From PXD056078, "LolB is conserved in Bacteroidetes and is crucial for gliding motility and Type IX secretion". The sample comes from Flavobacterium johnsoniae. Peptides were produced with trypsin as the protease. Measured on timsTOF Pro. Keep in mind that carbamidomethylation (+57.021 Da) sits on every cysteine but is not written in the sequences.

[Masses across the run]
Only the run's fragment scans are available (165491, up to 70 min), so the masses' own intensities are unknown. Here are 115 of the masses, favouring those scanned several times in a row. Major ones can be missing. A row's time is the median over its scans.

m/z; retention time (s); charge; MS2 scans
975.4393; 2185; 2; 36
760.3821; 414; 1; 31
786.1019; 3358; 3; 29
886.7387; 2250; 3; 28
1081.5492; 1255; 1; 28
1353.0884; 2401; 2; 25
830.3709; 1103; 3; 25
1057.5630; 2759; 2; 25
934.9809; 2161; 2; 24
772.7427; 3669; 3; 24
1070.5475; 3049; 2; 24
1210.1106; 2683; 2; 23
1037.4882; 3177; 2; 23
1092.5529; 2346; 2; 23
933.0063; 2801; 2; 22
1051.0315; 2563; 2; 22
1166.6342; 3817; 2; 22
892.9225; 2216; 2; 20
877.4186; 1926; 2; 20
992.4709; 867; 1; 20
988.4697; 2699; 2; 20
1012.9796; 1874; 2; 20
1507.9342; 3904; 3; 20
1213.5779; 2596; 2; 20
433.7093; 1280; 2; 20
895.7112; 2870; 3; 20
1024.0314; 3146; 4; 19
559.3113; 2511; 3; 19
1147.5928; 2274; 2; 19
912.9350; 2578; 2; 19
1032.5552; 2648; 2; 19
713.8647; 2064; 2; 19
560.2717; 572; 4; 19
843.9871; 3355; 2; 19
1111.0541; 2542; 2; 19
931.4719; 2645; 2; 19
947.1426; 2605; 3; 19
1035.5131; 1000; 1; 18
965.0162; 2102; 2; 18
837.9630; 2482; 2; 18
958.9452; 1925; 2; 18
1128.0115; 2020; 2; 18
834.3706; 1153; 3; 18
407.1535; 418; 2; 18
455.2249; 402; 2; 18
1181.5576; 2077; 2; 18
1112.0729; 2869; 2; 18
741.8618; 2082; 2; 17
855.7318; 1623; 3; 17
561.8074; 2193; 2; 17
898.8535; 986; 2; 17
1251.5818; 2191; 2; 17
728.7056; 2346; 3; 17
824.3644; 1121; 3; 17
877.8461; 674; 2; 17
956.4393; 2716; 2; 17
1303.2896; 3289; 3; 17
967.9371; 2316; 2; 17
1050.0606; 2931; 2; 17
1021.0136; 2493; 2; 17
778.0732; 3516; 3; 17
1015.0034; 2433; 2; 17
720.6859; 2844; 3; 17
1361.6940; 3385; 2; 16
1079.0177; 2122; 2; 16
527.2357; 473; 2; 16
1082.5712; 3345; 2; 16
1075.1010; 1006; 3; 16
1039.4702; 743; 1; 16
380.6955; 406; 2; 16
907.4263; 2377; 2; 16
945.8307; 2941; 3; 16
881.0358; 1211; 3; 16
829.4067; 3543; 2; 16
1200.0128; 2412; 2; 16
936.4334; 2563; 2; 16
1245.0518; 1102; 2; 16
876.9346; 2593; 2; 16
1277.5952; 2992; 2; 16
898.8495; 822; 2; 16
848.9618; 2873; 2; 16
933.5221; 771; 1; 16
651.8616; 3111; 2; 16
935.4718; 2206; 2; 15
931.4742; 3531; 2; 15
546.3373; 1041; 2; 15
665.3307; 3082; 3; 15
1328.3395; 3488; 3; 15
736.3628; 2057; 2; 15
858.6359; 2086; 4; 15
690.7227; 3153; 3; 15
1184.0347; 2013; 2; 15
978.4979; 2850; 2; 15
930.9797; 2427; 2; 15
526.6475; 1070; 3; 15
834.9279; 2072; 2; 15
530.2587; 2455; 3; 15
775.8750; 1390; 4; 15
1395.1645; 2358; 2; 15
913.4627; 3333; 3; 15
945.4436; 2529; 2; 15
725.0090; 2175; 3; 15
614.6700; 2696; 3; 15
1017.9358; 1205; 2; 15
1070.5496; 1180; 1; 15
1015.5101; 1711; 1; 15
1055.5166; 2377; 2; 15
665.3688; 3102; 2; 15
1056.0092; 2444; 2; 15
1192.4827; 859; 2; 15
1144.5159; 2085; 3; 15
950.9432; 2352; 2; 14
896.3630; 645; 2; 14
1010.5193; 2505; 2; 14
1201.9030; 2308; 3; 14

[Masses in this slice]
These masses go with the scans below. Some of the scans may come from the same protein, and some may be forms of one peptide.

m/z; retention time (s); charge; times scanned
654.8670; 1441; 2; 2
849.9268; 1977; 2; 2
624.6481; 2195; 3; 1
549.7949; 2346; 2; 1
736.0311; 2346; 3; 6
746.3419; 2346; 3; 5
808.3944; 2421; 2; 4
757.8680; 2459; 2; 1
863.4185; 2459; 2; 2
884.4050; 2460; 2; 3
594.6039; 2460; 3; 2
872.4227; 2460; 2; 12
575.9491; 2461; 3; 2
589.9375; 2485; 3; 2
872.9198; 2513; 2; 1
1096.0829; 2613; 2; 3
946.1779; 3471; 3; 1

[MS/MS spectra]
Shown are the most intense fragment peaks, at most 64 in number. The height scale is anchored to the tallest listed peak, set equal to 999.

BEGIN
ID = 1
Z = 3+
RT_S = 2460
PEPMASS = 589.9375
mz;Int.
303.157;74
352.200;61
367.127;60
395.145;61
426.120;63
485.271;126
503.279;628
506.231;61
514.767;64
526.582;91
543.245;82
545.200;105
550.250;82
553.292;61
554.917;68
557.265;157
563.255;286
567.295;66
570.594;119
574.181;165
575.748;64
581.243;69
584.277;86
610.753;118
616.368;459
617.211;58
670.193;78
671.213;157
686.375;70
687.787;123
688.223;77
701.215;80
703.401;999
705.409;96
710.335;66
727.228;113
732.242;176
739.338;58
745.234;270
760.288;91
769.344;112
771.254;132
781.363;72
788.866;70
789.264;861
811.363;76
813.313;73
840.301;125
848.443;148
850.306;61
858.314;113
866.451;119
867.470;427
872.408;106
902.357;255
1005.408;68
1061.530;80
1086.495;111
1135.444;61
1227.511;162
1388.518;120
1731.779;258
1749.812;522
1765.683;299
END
Peptide: GATTDFDGLYSIEVQK with an aluminium ion in place of three protons (+23.958 Da) (unlocalised)
Assignment confidence: 0.40
Assignments:
y(6)²⁺: 352.200
y(4)-H2O: 485.271
y(4): 503.279
y(10)-H2O²⁺: 567.295
y(5): 616.368
b(6): 617.211
y(6)-NH3: 686.375
y(6): 703.401
y(12)-H2O²⁺: 710.335
b(7): 732.242
b(8)-H2O: 771.254
b(8): 789.264
y(14)-H2O²⁺: 811.363
y(7)-H2O: 848.443
y(7): 866.451
b(9): 902.357

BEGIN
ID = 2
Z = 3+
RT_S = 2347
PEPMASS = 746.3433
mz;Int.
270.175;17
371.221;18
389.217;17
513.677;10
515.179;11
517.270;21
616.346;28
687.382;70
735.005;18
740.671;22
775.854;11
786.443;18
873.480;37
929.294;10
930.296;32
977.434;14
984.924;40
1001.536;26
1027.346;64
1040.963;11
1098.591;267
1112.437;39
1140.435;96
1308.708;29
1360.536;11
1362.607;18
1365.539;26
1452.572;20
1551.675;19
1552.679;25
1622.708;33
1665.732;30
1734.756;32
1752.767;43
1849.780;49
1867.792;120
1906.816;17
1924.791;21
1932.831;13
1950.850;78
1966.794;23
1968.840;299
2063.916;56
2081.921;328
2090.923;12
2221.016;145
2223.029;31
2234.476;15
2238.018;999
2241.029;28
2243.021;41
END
Peptide: GVITDSDGMPLPGASVAVQGGQK and an iron(III) ion in place of three protons (+52.911 Da), position not fixed by the fragments
Assignment confidence: 0.90
Assignments:
y(4): 389.217
y(5): 517.270
y(6): 616.346
y(7): 687.382
precursor-NH3³⁺: 740.671
y(8): 786.443
y(9): 873.480
b(9): 929.294
y(11): 1001.536
y(21)²⁺: 1040.963
y(12): 1098.591
y(14): 1308.708
y(18)-NH3: 1734.756
y(19)-NH3: 1849.780
y(21)-NH3: 2063.916
b(22): 2090.923

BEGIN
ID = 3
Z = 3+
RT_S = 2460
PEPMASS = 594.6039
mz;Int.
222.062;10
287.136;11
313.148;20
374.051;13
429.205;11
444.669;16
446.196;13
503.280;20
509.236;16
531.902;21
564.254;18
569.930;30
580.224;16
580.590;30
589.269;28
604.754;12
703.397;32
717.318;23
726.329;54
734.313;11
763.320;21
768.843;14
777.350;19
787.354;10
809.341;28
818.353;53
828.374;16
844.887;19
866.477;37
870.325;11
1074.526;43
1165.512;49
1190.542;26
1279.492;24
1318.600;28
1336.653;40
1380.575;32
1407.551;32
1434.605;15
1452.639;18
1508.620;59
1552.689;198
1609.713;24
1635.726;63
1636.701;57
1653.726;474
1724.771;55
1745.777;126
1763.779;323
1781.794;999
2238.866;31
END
Peptide: GATTDFDGLYSIEVQK with a potassium ion in place of a proton (+37.956 Da) (unlocalised)
Assignment confidence: 0.90
Assignments:
b(4)-H2O: 313.148
b(5): 446.196
y(4): 503.280
y(6): 703.397
y(12)-H2O²⁺: 717.318
y(12)²⁺: 726.329
y(14)-H2O²⁺: 818.353
y(7): 866.477
y(11)-H2O: 1318.600
y(12)-NH3: 1434.605
y(13): 1552.689
b(15): 1635.726
y(14)-NH3: 1636.701
y(14): 1653.726
y(15): 1724.771
precursor: 1781.794

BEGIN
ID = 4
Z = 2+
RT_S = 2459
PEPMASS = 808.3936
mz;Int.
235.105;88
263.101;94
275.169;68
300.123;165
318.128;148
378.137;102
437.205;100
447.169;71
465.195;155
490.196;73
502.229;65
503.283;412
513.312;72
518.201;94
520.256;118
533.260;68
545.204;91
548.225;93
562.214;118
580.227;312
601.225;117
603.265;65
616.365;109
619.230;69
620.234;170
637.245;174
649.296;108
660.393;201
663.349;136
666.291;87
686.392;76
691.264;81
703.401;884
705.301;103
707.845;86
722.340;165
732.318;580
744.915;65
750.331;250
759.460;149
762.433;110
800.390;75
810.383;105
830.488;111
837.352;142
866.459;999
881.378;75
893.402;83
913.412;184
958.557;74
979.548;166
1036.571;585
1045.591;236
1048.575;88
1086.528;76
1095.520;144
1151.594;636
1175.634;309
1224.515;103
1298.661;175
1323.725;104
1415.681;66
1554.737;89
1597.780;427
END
Compared with scan 3, this peptide measures about 166.02 Da lighter. Shared peaks include that scan's y(4), y(6) and y(7).
Peptide: TTDFDGLYSIEVQK
Assignment confidence: 0.99
Assignments:
internal DF: 263.101
y(2): 275.169
b(3)-H2O: 300.123
b(3): 318.128
a(4): 437.205
b(4): 465.195
y(4): 503.283
b(5)-H2O: 562.214
b(5): 580.227
y(5): 616.365
b(6)-H2O: 619.230
b(6): 637.245
y(6): 703.401
a(7): 722.340
b(7)-H2O: 732.318
b(7): 750.331
y(7): 866.459
y(8): 979.548
y(9): 1036.571
b(10)-H2O: 1095.520
y(10): 1151.594
y(11): 1298.661

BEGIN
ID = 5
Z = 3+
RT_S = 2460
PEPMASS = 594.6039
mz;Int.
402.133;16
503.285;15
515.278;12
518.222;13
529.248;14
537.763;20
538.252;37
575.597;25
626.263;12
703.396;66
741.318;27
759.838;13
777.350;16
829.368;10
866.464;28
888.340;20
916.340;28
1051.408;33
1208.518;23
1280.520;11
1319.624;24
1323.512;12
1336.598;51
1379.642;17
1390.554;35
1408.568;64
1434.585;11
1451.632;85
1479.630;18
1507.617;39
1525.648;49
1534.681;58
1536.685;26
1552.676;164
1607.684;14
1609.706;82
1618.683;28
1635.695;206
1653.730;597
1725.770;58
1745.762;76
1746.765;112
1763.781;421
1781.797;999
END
Same precursor as scan 3 and at about the same time. Recurring here: scan 3's b(15), y(4), y(6), y(7), y(13) and y(14).
Peptide: GATTDFDGLYSIEVQK plus a potassium ion in place of a proton (+37.956 Da), site not determined
Assignment confidence: 0.90
Assignments:
y(4): 503.285
y(15)³⁺: 575.597
y(6): 703.396
y(7): 866.464
a(9): 888.340
b(9): 916.340
y(11): 1336.598
b(13)-H2O: 1390.554
b(13): 1408.568
y(12)-NH3: 1434.585
y(12): 1451.632
a(14): 1479.630
b(14): 1507.617
y(13)-H2O: 1534.681
y(13): 1552.676
a(15): 1607.684
b(15)-NH3: 1618.683
b(15): 1635.695
y(14): 1653.730
precursor: 1781.797

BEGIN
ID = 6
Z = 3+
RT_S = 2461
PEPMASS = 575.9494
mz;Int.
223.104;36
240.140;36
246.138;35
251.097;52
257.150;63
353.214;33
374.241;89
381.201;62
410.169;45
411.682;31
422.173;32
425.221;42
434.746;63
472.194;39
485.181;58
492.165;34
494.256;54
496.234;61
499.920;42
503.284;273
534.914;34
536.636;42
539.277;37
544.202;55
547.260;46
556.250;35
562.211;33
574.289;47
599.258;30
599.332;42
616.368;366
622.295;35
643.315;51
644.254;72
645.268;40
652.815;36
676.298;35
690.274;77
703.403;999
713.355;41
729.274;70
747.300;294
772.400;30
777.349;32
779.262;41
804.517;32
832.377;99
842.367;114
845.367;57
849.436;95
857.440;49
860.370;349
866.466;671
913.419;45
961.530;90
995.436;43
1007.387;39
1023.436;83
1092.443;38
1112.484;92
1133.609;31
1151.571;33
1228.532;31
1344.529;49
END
Peptide: GAT[Dehydrated]TDFDGLYSIEVQK
Assignment confidence: 0.15
Other candidates: GATT[Dehydrated]DFDGLYSIEVQK 0.15; GATTD[Dehydrated]FDGLYSIEVQK 0.10
Assignments (top candidate):
y(3): 374.241
b(5)-H2O: 410.169
y(7)-NH3²⁺: 425.221
y(4): 503.284
y(5): 616.368
b(7): 690.274
y(6): 703.403
b(8): 747.300
b(9)-H2O: 842.367
y(7)-NH3: 849.436
y(7): 866.466
y(8)-H2O: 961.530
b(10): 1023.436

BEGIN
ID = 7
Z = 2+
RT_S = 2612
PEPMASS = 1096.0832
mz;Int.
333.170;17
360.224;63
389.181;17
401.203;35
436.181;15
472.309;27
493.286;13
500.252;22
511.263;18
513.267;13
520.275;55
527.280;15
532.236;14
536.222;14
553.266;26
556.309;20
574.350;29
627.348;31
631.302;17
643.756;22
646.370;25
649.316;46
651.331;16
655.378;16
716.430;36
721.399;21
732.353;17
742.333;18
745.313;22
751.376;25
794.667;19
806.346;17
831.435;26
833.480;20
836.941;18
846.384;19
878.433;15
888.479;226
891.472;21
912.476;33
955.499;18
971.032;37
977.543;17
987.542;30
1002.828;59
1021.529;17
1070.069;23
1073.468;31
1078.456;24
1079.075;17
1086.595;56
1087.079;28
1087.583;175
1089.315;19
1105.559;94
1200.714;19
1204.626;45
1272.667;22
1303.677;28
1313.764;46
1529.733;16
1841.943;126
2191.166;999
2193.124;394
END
Peptide: SYVGLETQNIVVGDAATINVK
Assignment confidence: 0.99
Assignments:
y(3): 360.224
b(4)-H2O: 389.181
internal GLET: 401.203
b(5): 520.275
y(5): 574.350
b(6)-H2O: 631.302
b(6): 649.316
y(7): 716.430
y(14)²⁺: 721.399
b(7)-H2O: 732.353
b(8): 878.433
y(9): 888.479
y(19)²⁺: 971.032
y(10): 987.542
y(11): 1086.595
precursor-H2O²⁺: 1087.079
precursor-NH3²⁺: 1087.583
b(10): 1105.559
b(11): 1204.626
b(12): 1303.677
y(13): 1313.764
b(15)-NH3: 1529.733
precursor: 2191.166

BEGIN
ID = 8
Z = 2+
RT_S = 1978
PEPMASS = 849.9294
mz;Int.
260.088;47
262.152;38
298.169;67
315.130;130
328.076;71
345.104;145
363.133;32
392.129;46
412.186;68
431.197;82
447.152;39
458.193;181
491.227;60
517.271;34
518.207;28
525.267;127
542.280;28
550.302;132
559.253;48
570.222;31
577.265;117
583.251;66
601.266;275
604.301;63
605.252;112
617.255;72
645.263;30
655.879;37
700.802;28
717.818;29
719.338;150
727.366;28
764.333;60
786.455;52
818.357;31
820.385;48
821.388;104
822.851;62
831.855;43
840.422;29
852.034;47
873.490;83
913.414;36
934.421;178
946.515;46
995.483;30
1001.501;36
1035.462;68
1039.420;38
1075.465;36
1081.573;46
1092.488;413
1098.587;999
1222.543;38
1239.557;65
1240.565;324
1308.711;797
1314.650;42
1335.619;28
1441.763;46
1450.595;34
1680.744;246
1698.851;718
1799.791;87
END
Compared with scan 2, the neutral mass is about 538.16 Da lighter. The peaks in common include that scan's y(5), y(8), y(9), y(12) and y(14).
Peptide: SDGMPLPGASVAVQGGQK
Assignment confidence: 0.80
Assignments:
b(3): 260.088
y(5): 517.271
b(6)-H2O: 583.251
b(6): 601.266
y(8): 786.455
y(9): 873.490
b(10): 913.414
y(12)-NH3: 1081.573
y(12): 1098.587
y(14): 1308.711
precursor: 1698.851

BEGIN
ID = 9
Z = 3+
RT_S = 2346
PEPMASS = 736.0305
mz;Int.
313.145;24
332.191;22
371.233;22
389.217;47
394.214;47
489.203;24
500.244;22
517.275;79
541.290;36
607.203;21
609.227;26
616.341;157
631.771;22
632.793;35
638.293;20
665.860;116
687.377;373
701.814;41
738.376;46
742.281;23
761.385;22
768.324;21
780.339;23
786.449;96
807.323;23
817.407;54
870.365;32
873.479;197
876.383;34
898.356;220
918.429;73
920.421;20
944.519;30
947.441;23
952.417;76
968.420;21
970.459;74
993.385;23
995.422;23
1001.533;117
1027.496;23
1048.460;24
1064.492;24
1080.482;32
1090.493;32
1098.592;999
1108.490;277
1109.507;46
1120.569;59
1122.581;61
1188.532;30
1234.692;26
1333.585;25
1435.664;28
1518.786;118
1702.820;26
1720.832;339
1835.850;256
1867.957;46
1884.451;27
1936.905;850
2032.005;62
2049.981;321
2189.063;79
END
Peptide: unassigned

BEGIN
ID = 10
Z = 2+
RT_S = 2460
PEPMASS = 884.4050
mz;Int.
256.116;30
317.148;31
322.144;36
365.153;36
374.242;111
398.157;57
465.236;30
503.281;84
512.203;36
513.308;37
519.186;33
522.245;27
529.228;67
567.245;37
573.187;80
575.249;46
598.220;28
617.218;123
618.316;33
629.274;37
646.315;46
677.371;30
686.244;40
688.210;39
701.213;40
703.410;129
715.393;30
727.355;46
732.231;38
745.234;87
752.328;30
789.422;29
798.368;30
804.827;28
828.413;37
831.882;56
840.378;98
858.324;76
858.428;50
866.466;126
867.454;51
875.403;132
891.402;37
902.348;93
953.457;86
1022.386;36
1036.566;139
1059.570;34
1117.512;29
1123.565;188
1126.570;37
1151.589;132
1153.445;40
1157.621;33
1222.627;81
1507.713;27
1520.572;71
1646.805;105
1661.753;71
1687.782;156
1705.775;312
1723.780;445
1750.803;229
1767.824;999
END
Peptide: GATTDFDGLYSIEVQK with an aluminium ion in place of three protons (+23.958 Da); the site is not settled
Assignment confidence: 0.40
Assignments:
y(3): 374.242
y(4): 503.281
b(6): 617.218
y(6): 703.410
b(7): 732.231
y(7): 866.466
precursor-H2O²⁺: 875.403
b(9): 902.348
y(9): 1036.566
y(10): 1151.589

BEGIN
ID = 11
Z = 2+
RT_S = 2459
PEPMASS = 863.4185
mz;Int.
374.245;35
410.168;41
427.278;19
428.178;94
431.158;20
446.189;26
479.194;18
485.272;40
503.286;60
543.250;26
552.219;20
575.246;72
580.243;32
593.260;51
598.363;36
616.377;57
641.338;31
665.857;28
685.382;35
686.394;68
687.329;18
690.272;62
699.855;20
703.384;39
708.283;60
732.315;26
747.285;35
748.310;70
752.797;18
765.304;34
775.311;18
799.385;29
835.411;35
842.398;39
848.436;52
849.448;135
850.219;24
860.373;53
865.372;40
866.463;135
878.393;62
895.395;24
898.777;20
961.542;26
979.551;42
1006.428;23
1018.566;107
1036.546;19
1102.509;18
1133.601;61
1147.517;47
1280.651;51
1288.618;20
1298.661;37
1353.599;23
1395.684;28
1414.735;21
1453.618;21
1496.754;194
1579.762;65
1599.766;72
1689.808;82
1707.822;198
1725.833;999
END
Compared with scan 3, this peptide measures about 55.97 Da lighter. The peaks in common include scan 3's b(5) and y(4). Shifted by that mass: scan 3's y(13) to 1496.754.
Peptide: GATTDFDGLYS[Dehydrated]IEVQK
Assignment confidence: 0.65
Assignments:
y(3): 374.245
b(5)-H2O: 428.178
b(5): 446.189
y(4)-H2O: 485.272
y(4): 503.286
b(6)-H2O: 575.246
b(6): 593.260
y(5)-H2O: 598.363
y(5): 616.377
y(6): 685.382
b(7)-H2O: 690.272
b(7): 708.283
b(8)-H2O: 747.285
b(8): 765.304
y(14)²⁺: 799.385
y(7): 848.436
b(9)-H2O: 860.373
b(9): 878.393
y(8): 961.542
y(9): 1018.566
y(10): 1133.601
y(11): 1280.651
y(12): 1395.684
y(13): 1496.754
y(14)-H2O: 1579.762
precursor: 1725.833

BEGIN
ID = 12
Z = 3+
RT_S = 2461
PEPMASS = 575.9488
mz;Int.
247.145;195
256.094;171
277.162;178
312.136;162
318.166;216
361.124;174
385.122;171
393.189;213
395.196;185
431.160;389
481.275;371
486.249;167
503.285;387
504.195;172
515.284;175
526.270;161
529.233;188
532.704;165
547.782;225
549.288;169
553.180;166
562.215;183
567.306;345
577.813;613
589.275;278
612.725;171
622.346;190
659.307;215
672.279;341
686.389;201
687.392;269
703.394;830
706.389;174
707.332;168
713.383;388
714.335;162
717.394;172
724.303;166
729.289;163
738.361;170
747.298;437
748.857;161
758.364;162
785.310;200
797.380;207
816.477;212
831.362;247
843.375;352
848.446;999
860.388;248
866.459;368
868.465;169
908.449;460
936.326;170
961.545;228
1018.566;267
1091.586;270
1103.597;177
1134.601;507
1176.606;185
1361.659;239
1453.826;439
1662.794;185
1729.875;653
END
Peptide: none found

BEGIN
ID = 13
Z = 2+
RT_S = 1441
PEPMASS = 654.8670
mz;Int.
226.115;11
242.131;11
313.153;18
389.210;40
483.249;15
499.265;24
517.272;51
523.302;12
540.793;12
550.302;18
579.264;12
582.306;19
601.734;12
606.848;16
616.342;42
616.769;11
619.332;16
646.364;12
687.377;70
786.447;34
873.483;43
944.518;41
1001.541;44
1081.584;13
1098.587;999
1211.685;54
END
Compared with scan 2, the neutral mass is about 928.29 Da lighter. Shared peaks include that scan's y(4), y(5), y(6), y(7), y(8), y(9), y(11) and y(12).
Peptide: PLPGASVAVQGGQK
Assignment confidence: 0.99
Assignments:
internal PGAS: 313.153
y(4): 389.210
y(5): 517.272
y(12)-H2O²⁺: 540.793
y(6): 616.342
precursor-NH3²⁺: 646.364
y(7): 687.377
y(8): 786.447
y(9): 873.483
y(10): 944.518
y(11): 1001.541
y(12)-NH3: 1081.584
y(12): 1098.587
y(13): 1211.685

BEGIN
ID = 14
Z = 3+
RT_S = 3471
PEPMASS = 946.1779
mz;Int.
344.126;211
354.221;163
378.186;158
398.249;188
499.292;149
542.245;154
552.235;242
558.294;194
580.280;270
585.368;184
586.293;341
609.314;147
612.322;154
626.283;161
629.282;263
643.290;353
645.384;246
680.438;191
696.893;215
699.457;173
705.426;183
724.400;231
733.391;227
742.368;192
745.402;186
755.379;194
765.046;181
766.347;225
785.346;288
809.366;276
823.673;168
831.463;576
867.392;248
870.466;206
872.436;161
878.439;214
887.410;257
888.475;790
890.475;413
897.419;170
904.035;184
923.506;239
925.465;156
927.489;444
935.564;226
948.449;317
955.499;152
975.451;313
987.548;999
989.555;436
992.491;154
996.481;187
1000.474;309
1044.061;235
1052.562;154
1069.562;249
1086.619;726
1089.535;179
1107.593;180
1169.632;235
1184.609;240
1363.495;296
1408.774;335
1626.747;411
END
Against scan 7, the neutral mass is about 645.36 Da heavier. Shared peaks include that scan's y(9), y(10) and y(11).
Peptide: GQTLVFSYVGLETQNIVVGDAATINVK
Assignment confidence: 0.90
Assignments:
b(5): 499.292
y(6): 645.384
b(7): 733.391
y(8): 831.463
y(9)-H2O: 870.466
b(8)-H2O: 878.439
y(9): 888.475
y(10): 987.548
y(20)-NH3²⁺: 1044.061
b(10): 1052.562
y(11): 1086.619
y(22)²⁺: 1169.632

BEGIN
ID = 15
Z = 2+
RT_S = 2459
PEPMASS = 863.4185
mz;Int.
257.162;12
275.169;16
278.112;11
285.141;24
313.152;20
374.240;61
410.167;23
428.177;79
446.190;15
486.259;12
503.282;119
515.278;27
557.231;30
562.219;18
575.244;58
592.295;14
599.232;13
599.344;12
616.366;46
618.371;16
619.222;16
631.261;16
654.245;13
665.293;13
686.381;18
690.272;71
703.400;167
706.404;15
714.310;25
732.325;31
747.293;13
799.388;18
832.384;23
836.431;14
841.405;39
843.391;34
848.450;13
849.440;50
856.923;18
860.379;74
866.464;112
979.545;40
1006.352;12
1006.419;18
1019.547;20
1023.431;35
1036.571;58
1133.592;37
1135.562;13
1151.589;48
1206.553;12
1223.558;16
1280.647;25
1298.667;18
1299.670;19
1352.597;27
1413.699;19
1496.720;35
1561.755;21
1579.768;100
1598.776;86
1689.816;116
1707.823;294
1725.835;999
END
Against scan 3, this peptide measures about 55.97 Da lighter. The peaks in common include that scan's y(4), y(6) and y(7). Shifted by that mass: scan 3's y(13) to 1496.720.
Peptide: GATT[Dehydrated]DFDGLYSIEVQK
Assignment confidence: 0.65
Other candidates: GAT[Dehydrated]TDFDGLYSIEVQK 0.20; GATTD[Dehydrated]FDGLYSIEVQK 0.05
Assignments (top candidate):
y(2)-H2O: 257.162
y(2): 275.169
b(4): 313.152
y(3): 374.240
b(5)-H2O: 410.167
b(5): 428.177
y(4)-NH3: 486.259
y(4): 503.282
b(6)-H2O: 557.231
b(6): 575.244
y(5)-NH3: 599.344
y(5): 616.366
y(6)-NH3: 686.381
b(7): 690.272
y(6): 703.400
b(8): 747.293
y(14)²⁺: 799.388
a(9): 832.384
y(7)-H2O: 848.450
y(7)-NH3: 849.440
b(9): 860.379
y(7): 866.464
y(8): 979.545
y(9)-NH3: 1019.547
b(10): 1023.431
y(9): 1036.571
y(10)-H2O: 1133.592
y(10): 1151.589
b(12): 1223.558
y(11)-H2O: 1280.647
y(11): 1298.667
y(11) isotope: 1299.670
b(13): 1352.597
y(12): 1413.699
y(13): 1496.720
y(14)-H2O: 1579.768
precursor: 1725.835

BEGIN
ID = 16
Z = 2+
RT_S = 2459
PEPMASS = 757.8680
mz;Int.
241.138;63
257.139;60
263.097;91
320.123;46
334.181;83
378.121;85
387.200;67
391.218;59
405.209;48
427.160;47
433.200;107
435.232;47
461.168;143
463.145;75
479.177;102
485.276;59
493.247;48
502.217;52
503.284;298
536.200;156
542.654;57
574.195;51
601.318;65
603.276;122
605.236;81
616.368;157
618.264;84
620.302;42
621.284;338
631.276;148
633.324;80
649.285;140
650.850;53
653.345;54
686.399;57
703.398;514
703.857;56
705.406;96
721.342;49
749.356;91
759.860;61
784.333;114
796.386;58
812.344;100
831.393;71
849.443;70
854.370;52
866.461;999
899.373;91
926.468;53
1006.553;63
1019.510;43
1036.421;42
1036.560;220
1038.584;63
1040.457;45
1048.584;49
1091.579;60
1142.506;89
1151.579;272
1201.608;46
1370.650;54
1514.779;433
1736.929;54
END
Compared with scan 4, this peptide measures about 101.05 Da lighter. The peaks in common include scan 4's y(4), y(5), y(6), y(7), y(9) and y(10). Shifted by that mass: that scan's b(5) to 479.177 (b(4) here), b(6) to 536.200 (b(5) here), b(7) to 649.285 (b(6) here).
Peptide: TDFDGLYSIEVQK
Assignment confidence: 0.99
Assignments:
internal FDG: 320.123
b(4)-H2O: 461.168
b(4): 479.177
y(4)-H2O: 485.276
y(4): 503.284
b(5): 536.200
y(5): 616.368
a(6): 621.284
b(6)-H2O: 631.276
b(6): 649.285
y(6): 703.398
precursor-NH3²⁺: 749.356
b(7): 812.344
y(7)-NH3: 849.443
y(7): 866.461
b(8): 899.373
y(9): 1036.560
y(10): 1151.579

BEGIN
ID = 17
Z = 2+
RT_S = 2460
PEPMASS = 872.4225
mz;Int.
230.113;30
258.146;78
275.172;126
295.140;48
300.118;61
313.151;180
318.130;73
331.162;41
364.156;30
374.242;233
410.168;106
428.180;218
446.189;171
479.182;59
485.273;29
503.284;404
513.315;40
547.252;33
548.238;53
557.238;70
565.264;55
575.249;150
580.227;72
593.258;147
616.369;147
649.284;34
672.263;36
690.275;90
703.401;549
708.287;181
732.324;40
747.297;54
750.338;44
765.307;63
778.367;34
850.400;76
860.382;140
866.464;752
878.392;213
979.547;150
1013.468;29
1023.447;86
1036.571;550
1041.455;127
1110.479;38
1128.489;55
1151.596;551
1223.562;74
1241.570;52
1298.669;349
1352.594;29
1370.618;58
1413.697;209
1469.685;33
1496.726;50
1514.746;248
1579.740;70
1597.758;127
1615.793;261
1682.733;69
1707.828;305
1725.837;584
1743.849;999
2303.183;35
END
Compared with scan 3, the neutral mass is about 37.96 Da lighter. The peaks in common include scan 3's b(5), y(4), y(6) and y(7). Shifted by that mass: scan 3's y(13) to 1514.746, y(14) to 1615.793.
Peptide: GATTDFDGLYSIEVQK
Assignment confidence: 0.99
Assignments:
b(3): 230.113
y(2)-NH3: 258.146
y(2): 275.172
internal TTD-H2O: 300.118
b(4)-H2O: 313.151
internal TTD: 318.130
b(4): 331.162
y(3): 374.242
b(5)-H2O: 428.180
b(5): 446.189
internal TDFD: 479.182
y(4)-H2O: 485.273
y(4): 503.284
a(6): 565.264
b(6)-H2O: 575.249
b(6): 593.258
y(5): 616.369
b(7)-H2O: 690.275
y(6): 703.401
b(7): 708.287
b(8)-H2O: 747.297
b(8): 765.307
a(9): 850.400
b(9)-H2O: 860.382
y(7): 866.464
b(9): 878.392
y(8): 979.547
a(10): 1013.468
b(10)-H2O: 1023.447
y(9): 1036.571
b(10): 1041.455
b(11)-H2O: 1110.479
b(11): 1128.489
y(10): 1151.596
b(12)-H2O: 1223.562
b(12): 1241.570
y(11): 1298.669
b(13)-H2O: 1352.594
b(13): 1370.618
y(12): 1413.697
b(14): 1469.685
y(13)-H2O: 1496.726
y(13): 1514.746
b(15)-H2O: 1579.740
y(14): 1615.793
precursor: 1743.849

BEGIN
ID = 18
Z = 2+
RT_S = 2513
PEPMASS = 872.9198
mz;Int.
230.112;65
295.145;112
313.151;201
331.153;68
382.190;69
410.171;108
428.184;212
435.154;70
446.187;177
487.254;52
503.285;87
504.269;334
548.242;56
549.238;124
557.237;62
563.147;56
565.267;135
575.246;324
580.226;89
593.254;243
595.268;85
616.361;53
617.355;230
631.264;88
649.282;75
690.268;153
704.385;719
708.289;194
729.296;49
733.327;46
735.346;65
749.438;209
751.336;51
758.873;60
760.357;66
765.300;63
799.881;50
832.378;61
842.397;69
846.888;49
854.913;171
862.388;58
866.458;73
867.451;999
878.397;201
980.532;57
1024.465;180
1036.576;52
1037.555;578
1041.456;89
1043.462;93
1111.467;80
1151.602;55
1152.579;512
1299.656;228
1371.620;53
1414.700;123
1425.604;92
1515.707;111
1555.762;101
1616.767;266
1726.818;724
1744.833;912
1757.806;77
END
Against scan 17, the neutral mass is about 0.99 Da heavier. Recurring here: that scan's b(3), b(5), b(6), b(7), b(8), b(9) and b(10). Moved by the same mass: scan 17's y(4) to 504.269, y(5) to 617.355, y(6) to 704.385, y(7) to 867.451, y(8) to 980.532.
Peptide: GATTDFDGLYSIEVQ[Deamidated]K
Assignment confidence: 0.98
Assignments:
b(3): 230.112
b(4)-H2O: 313.151
b(5)-H2O: 428.184
internal DFDG: 435.154
b(5): 446.187
y(4): 504.269
a(6): 565.267
b(6)-H2O: 575.246
b(6): 593.254
y(5): 617.355
b(7)-H2O: 690.268
y(6): 704.385
b(7): 708.289
b(8): 765.300
y(14)-H2O²⁺: 799.881
y(7): 867.451
b(9): 878.397
y(8): 980.532
y(9): 1037.555
b(10): 1041.456
y(10): 1152.579
y(11): 1299.656
y(12): 1414.700
y(13): 1515.707
y(14): 1616.767
precursor: 1744.833

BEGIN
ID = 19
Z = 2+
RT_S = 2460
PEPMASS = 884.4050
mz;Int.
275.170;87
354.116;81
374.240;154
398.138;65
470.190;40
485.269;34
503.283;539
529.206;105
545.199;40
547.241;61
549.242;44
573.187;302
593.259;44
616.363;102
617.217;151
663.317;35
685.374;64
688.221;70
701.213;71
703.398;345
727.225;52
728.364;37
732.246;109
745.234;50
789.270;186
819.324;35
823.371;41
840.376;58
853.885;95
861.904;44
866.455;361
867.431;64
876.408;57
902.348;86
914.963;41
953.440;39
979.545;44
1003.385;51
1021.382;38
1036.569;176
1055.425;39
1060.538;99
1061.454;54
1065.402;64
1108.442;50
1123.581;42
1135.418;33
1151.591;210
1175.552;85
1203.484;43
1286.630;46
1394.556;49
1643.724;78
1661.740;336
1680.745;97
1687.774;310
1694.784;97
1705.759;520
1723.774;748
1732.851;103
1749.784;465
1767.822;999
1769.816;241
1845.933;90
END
Compared with scan 17, this peptide measures about 23.96 Da heavier. Shared peaks include scan 17's y(3), y(4), y(5), y(6), y(7), y(8), y(9) and y(10). Moved by the same mass: that scan's b(6) to 617.217, b(7) to 732.246, b(8) to 789.270, b(9) to 902.348, b(10) to 1065.402.
Peptide: GATTDFDGLYSIEVQK with an aluminium ion in place of three protons (+23.958 Da) (unlocalised)
Assignment confidence: 0.90
Assignments:
y(2): 275.170
y(3): 374.240
y(4)-H2O: 485.269
y(4): 503.283
y(5): 616.363
b(6): 617.217
y(6): 703.398
b(7): 732.246
b(8): 789.270
y(7): 866.455
b(9): 902.348
y(8): 979.545
y(9): 1036.569
b(10): 1065.402
y(10): 1151.591
b(13): 1394.556

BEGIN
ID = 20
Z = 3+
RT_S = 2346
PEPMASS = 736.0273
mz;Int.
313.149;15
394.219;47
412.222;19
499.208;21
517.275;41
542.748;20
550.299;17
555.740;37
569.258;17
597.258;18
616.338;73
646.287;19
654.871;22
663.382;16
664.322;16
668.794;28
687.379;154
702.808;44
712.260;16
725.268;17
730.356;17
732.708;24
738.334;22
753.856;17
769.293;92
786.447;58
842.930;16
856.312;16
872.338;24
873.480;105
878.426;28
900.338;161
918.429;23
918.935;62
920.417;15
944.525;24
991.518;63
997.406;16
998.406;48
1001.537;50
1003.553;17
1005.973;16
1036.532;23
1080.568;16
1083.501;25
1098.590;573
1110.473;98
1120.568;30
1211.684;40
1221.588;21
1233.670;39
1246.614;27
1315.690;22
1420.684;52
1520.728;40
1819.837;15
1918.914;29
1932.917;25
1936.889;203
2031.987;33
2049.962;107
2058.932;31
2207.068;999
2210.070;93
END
Compared with scan 2, this peptide measures about 30.95 Da lighter. Recurring here: that scan's y(5), y(6), y(7), y(8), y(9), y(11) and y(12).
Peptide: GVITDSDGMPLPGASVAVQGGQK with a sodium ion in place of a proton (+21.982 Da) (unlocalised)
Assignment confidence: 0.90
Assignments:
internal PGAS: 313.149
internal PGASV: 412.222
y(5): 517.275
y(6): 616.338
y(14)²⁺: 654.871
y(7): 687.379
precursor-NH3³⁺: 730.356
y(8): 786.447
y(9): 873.480
y(19)²⁺: 918.429
y(10): 944.525
y(11): 1001.537
y(12)-H2O: 1080.568
y(12): 1098.590
y(13): 1211.684
y(20)-H2O: 1918.914
y(20): 1936.889
y(21)-H2O: 2031.987
y(21): 2049.962

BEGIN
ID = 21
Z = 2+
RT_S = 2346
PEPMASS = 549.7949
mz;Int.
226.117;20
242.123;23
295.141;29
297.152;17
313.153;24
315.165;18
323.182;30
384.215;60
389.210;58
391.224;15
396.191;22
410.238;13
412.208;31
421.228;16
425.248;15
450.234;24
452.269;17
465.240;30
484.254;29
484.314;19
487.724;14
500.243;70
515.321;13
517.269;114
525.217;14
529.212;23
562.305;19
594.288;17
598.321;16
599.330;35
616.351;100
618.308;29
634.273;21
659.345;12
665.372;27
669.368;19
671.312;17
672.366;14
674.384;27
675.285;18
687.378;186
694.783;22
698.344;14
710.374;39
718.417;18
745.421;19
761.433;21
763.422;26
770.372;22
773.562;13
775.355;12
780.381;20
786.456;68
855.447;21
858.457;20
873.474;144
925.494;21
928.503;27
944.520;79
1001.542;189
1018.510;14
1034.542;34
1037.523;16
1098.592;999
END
Against scan 13, the neutral mass is about 210.14 Da lighter. Recurring here: that scan's y(4), y(5), y(6), y(7), y(8), y(9), y(10) and y(11).
Peptide: PGASVAVQGGQK
Assignment confidence: 0.99
Assignments:
b(3): 226.117
b(4)-H2O: 295.141
b(4): 313.153
y(3)-NH3: 315.165
y(4): 389.210
b(6)-H2O: 465.240
y(5)-NH3: 500.243
y(5): 517.269
y(6): 616.351
y(7): 687.378
b(8): 710.374
y(8): 786.456
y(9): 873.474
y(10): 944.520
y(11): 1001.542
precursor: 1098.592

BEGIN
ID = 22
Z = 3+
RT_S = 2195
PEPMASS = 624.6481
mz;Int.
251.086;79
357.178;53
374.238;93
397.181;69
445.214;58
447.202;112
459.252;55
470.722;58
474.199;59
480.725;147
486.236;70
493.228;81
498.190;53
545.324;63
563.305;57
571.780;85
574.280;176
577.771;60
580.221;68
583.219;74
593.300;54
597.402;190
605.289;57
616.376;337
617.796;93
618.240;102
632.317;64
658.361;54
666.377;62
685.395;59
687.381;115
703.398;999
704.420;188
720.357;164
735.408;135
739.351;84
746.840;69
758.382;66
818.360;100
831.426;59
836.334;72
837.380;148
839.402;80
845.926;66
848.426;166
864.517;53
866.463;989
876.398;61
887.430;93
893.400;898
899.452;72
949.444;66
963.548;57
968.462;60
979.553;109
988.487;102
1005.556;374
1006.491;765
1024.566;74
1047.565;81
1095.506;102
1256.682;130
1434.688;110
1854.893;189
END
Compared with scan 17, the neutral mass is about 128.09 Da heavier. The peaks in common include that scan's y(3), y(5), y(6), y(7) and y(8). Shifted by that mass: scan 17's b(4) to 459.252 (b(5) here), b(5) to 574.280 (b(6) here), b(8) to 893.400 (b(9) here), b(9) to 1006.491 (b(10) here).
Peptide: KGATTDFDGLYSIEVQK
Assignment confidence: 0.90
Assignments:
internal EVQ: 357.178
y(3): 374.238
b(9)²⁺: 447.202
b(5): 459.252
internal YSIE: 493.228
b(6): 574.280
y(5): 616.376
y(6)-H2O: 685.395
y(6): 703.398
b(8)-H2O: 818.360
y(7): 866.463
b(9): 893.400
y(8): 979.553
b(10)-H2O: 988.487
b(10): 1006.491

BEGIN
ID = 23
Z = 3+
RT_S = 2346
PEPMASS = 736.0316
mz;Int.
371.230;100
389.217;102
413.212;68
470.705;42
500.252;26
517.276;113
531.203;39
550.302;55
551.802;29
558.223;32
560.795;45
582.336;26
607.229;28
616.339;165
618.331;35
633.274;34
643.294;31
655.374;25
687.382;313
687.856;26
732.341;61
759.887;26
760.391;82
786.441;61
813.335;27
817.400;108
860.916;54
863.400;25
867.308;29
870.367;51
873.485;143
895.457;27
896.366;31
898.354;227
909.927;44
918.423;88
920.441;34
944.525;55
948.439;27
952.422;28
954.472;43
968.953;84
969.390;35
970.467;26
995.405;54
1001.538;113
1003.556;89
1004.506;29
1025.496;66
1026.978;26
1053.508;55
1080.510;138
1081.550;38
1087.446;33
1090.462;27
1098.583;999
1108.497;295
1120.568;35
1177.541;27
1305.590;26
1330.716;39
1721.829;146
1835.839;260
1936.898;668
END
Same precursor as scan 20 and at about the same time. A modification may sit on another residue here, which would move the fragments between the two sites. Recurring here: that scan's y(7), y(8), y(9), y(10), y(11), y(12), y(19)²⁺ and y(20).
Peptide: GVITDSDGMPLPGASVAVQGGQK + a sodium ion in place of a proton (+21.982 Da) (site open)
Assignment confidence: 0.90
Assignments:
b(4): 371.230
y(4): 389.217
y(5)-NH3: 500.252
y(5): 517.276
y(6): 616.339
y(7): 687.382
y(8): 786.441
y(17)²⁺: 817.400
y(18)²⁺: 860.916
a(9): 870.367
y(9): 873.485
b(9): 898.354
y(19)-NH3²⁺: 909.927
y(19)²⁺: 918.423
y(10): 944.525
y(20)²⁺: 968.953
b(10): 995.405
y(11): 1001.538
y(21)²⁺: 1025.496
y(12)-NH3: 1081.550
y(12): 1098.583
b(11): 1108.497
y(19): 1835.839
y(20): 1936.898

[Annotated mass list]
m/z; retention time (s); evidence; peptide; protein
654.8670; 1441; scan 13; PLPGASVAVQGGQK; SusC-like TonB-dependent receptor (A5FB67)
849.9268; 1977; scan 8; SDGMPLPGASVAVQGGQK (uncertain); SusC-like TonB-dependent receptor (A5FB67), if the peptide is right
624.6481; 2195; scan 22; KGATTDFDGLYSIEVQK; SusC-like TonB-dependent receptor (A5FB67)
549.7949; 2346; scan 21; PGASVAVQGGQK; SusC-like TonB-dependent receptor (A5FB67)
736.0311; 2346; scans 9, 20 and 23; GVITDSDGMPLPGASVAVQGGQK and a sodium ion in place of a proton (+21.982 Da), position not fixed by the fragments; SusC-like TonB-dependent receptor (A5FB67)
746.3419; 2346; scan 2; GVITDSDGMPLPGASVAVQGGQK with an iron(III) ion in place of three protons (+52.911 Da); the site is not settled; SusC-like TonB-dependent receptor (A5FB67)
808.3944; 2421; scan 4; TTDFDGLYSIEVQK; SusC-like TonB-dependent receptor (A5FB67)
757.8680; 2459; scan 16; TDFDGLYSIEVQK; SusC-like TonB-dependent receptor (A5FB67)
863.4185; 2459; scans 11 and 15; GATTDFDGLYS[Dehydrated]IEVQK (uncertain); SusC-like TonB-dependent receptor (A5FB67), if the peptide is right
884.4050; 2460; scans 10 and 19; GATTDFDGLYSIEVQK, carrying an aluminium ion in place of three protons (+23.958 Da) at an undetermined site; SusC-like TonB-dependent receptor (A5FB67)
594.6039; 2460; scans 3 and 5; GATTDFDGLYSIEVQK with a potassium ion in place of a proton (+37.956 Da); the site is not settled; SusC-like TonB-dependent receptor (A5FB67)
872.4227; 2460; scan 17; GATTDFDGLYSIEVQK; SusC-like TonB-dependent receptor (A5FB67)
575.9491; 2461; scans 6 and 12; GAT[Dehydrated]TDFDGLYSIEVQK (only a guess); SusC-like TonB-dependent receptor (A5FB67), if the peptide is right
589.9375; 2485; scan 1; GATTDFDGLYSIEVQK, carrying an aluminium ion in place of three protons (+23.958 Da) at an undetermined site (only a guess); SusC-like TonB-dependent receptor (A5FB67), if the peptide is right
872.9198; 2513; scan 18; GATTDFDGLYSIEVQ[Deamidated]K; SusC-like TonB-dependent receptor (A5FB67)
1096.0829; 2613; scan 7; SYVGLETQNIVVGDAATINVK; SusC-like TonB-dependent receptor (A5FB67)
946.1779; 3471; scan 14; GQTLVFSYVGLETQNIVVGDAATINVK; SusC-like TonB-dependent receptor (A5FB67)

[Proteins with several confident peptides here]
- Scans 2, 3, 4, 5, 7, 13, 14, 15, 16, 17, 18, 19, 20, 21, 22 and 23: 9 peptides of SusC-like TonB-dependent receptor (Fjoh_4559, A5FB67). These scans cover residues 26-91 of its 1010 residues. Scans 1, 6, 8, 10 and 11 may belong here too.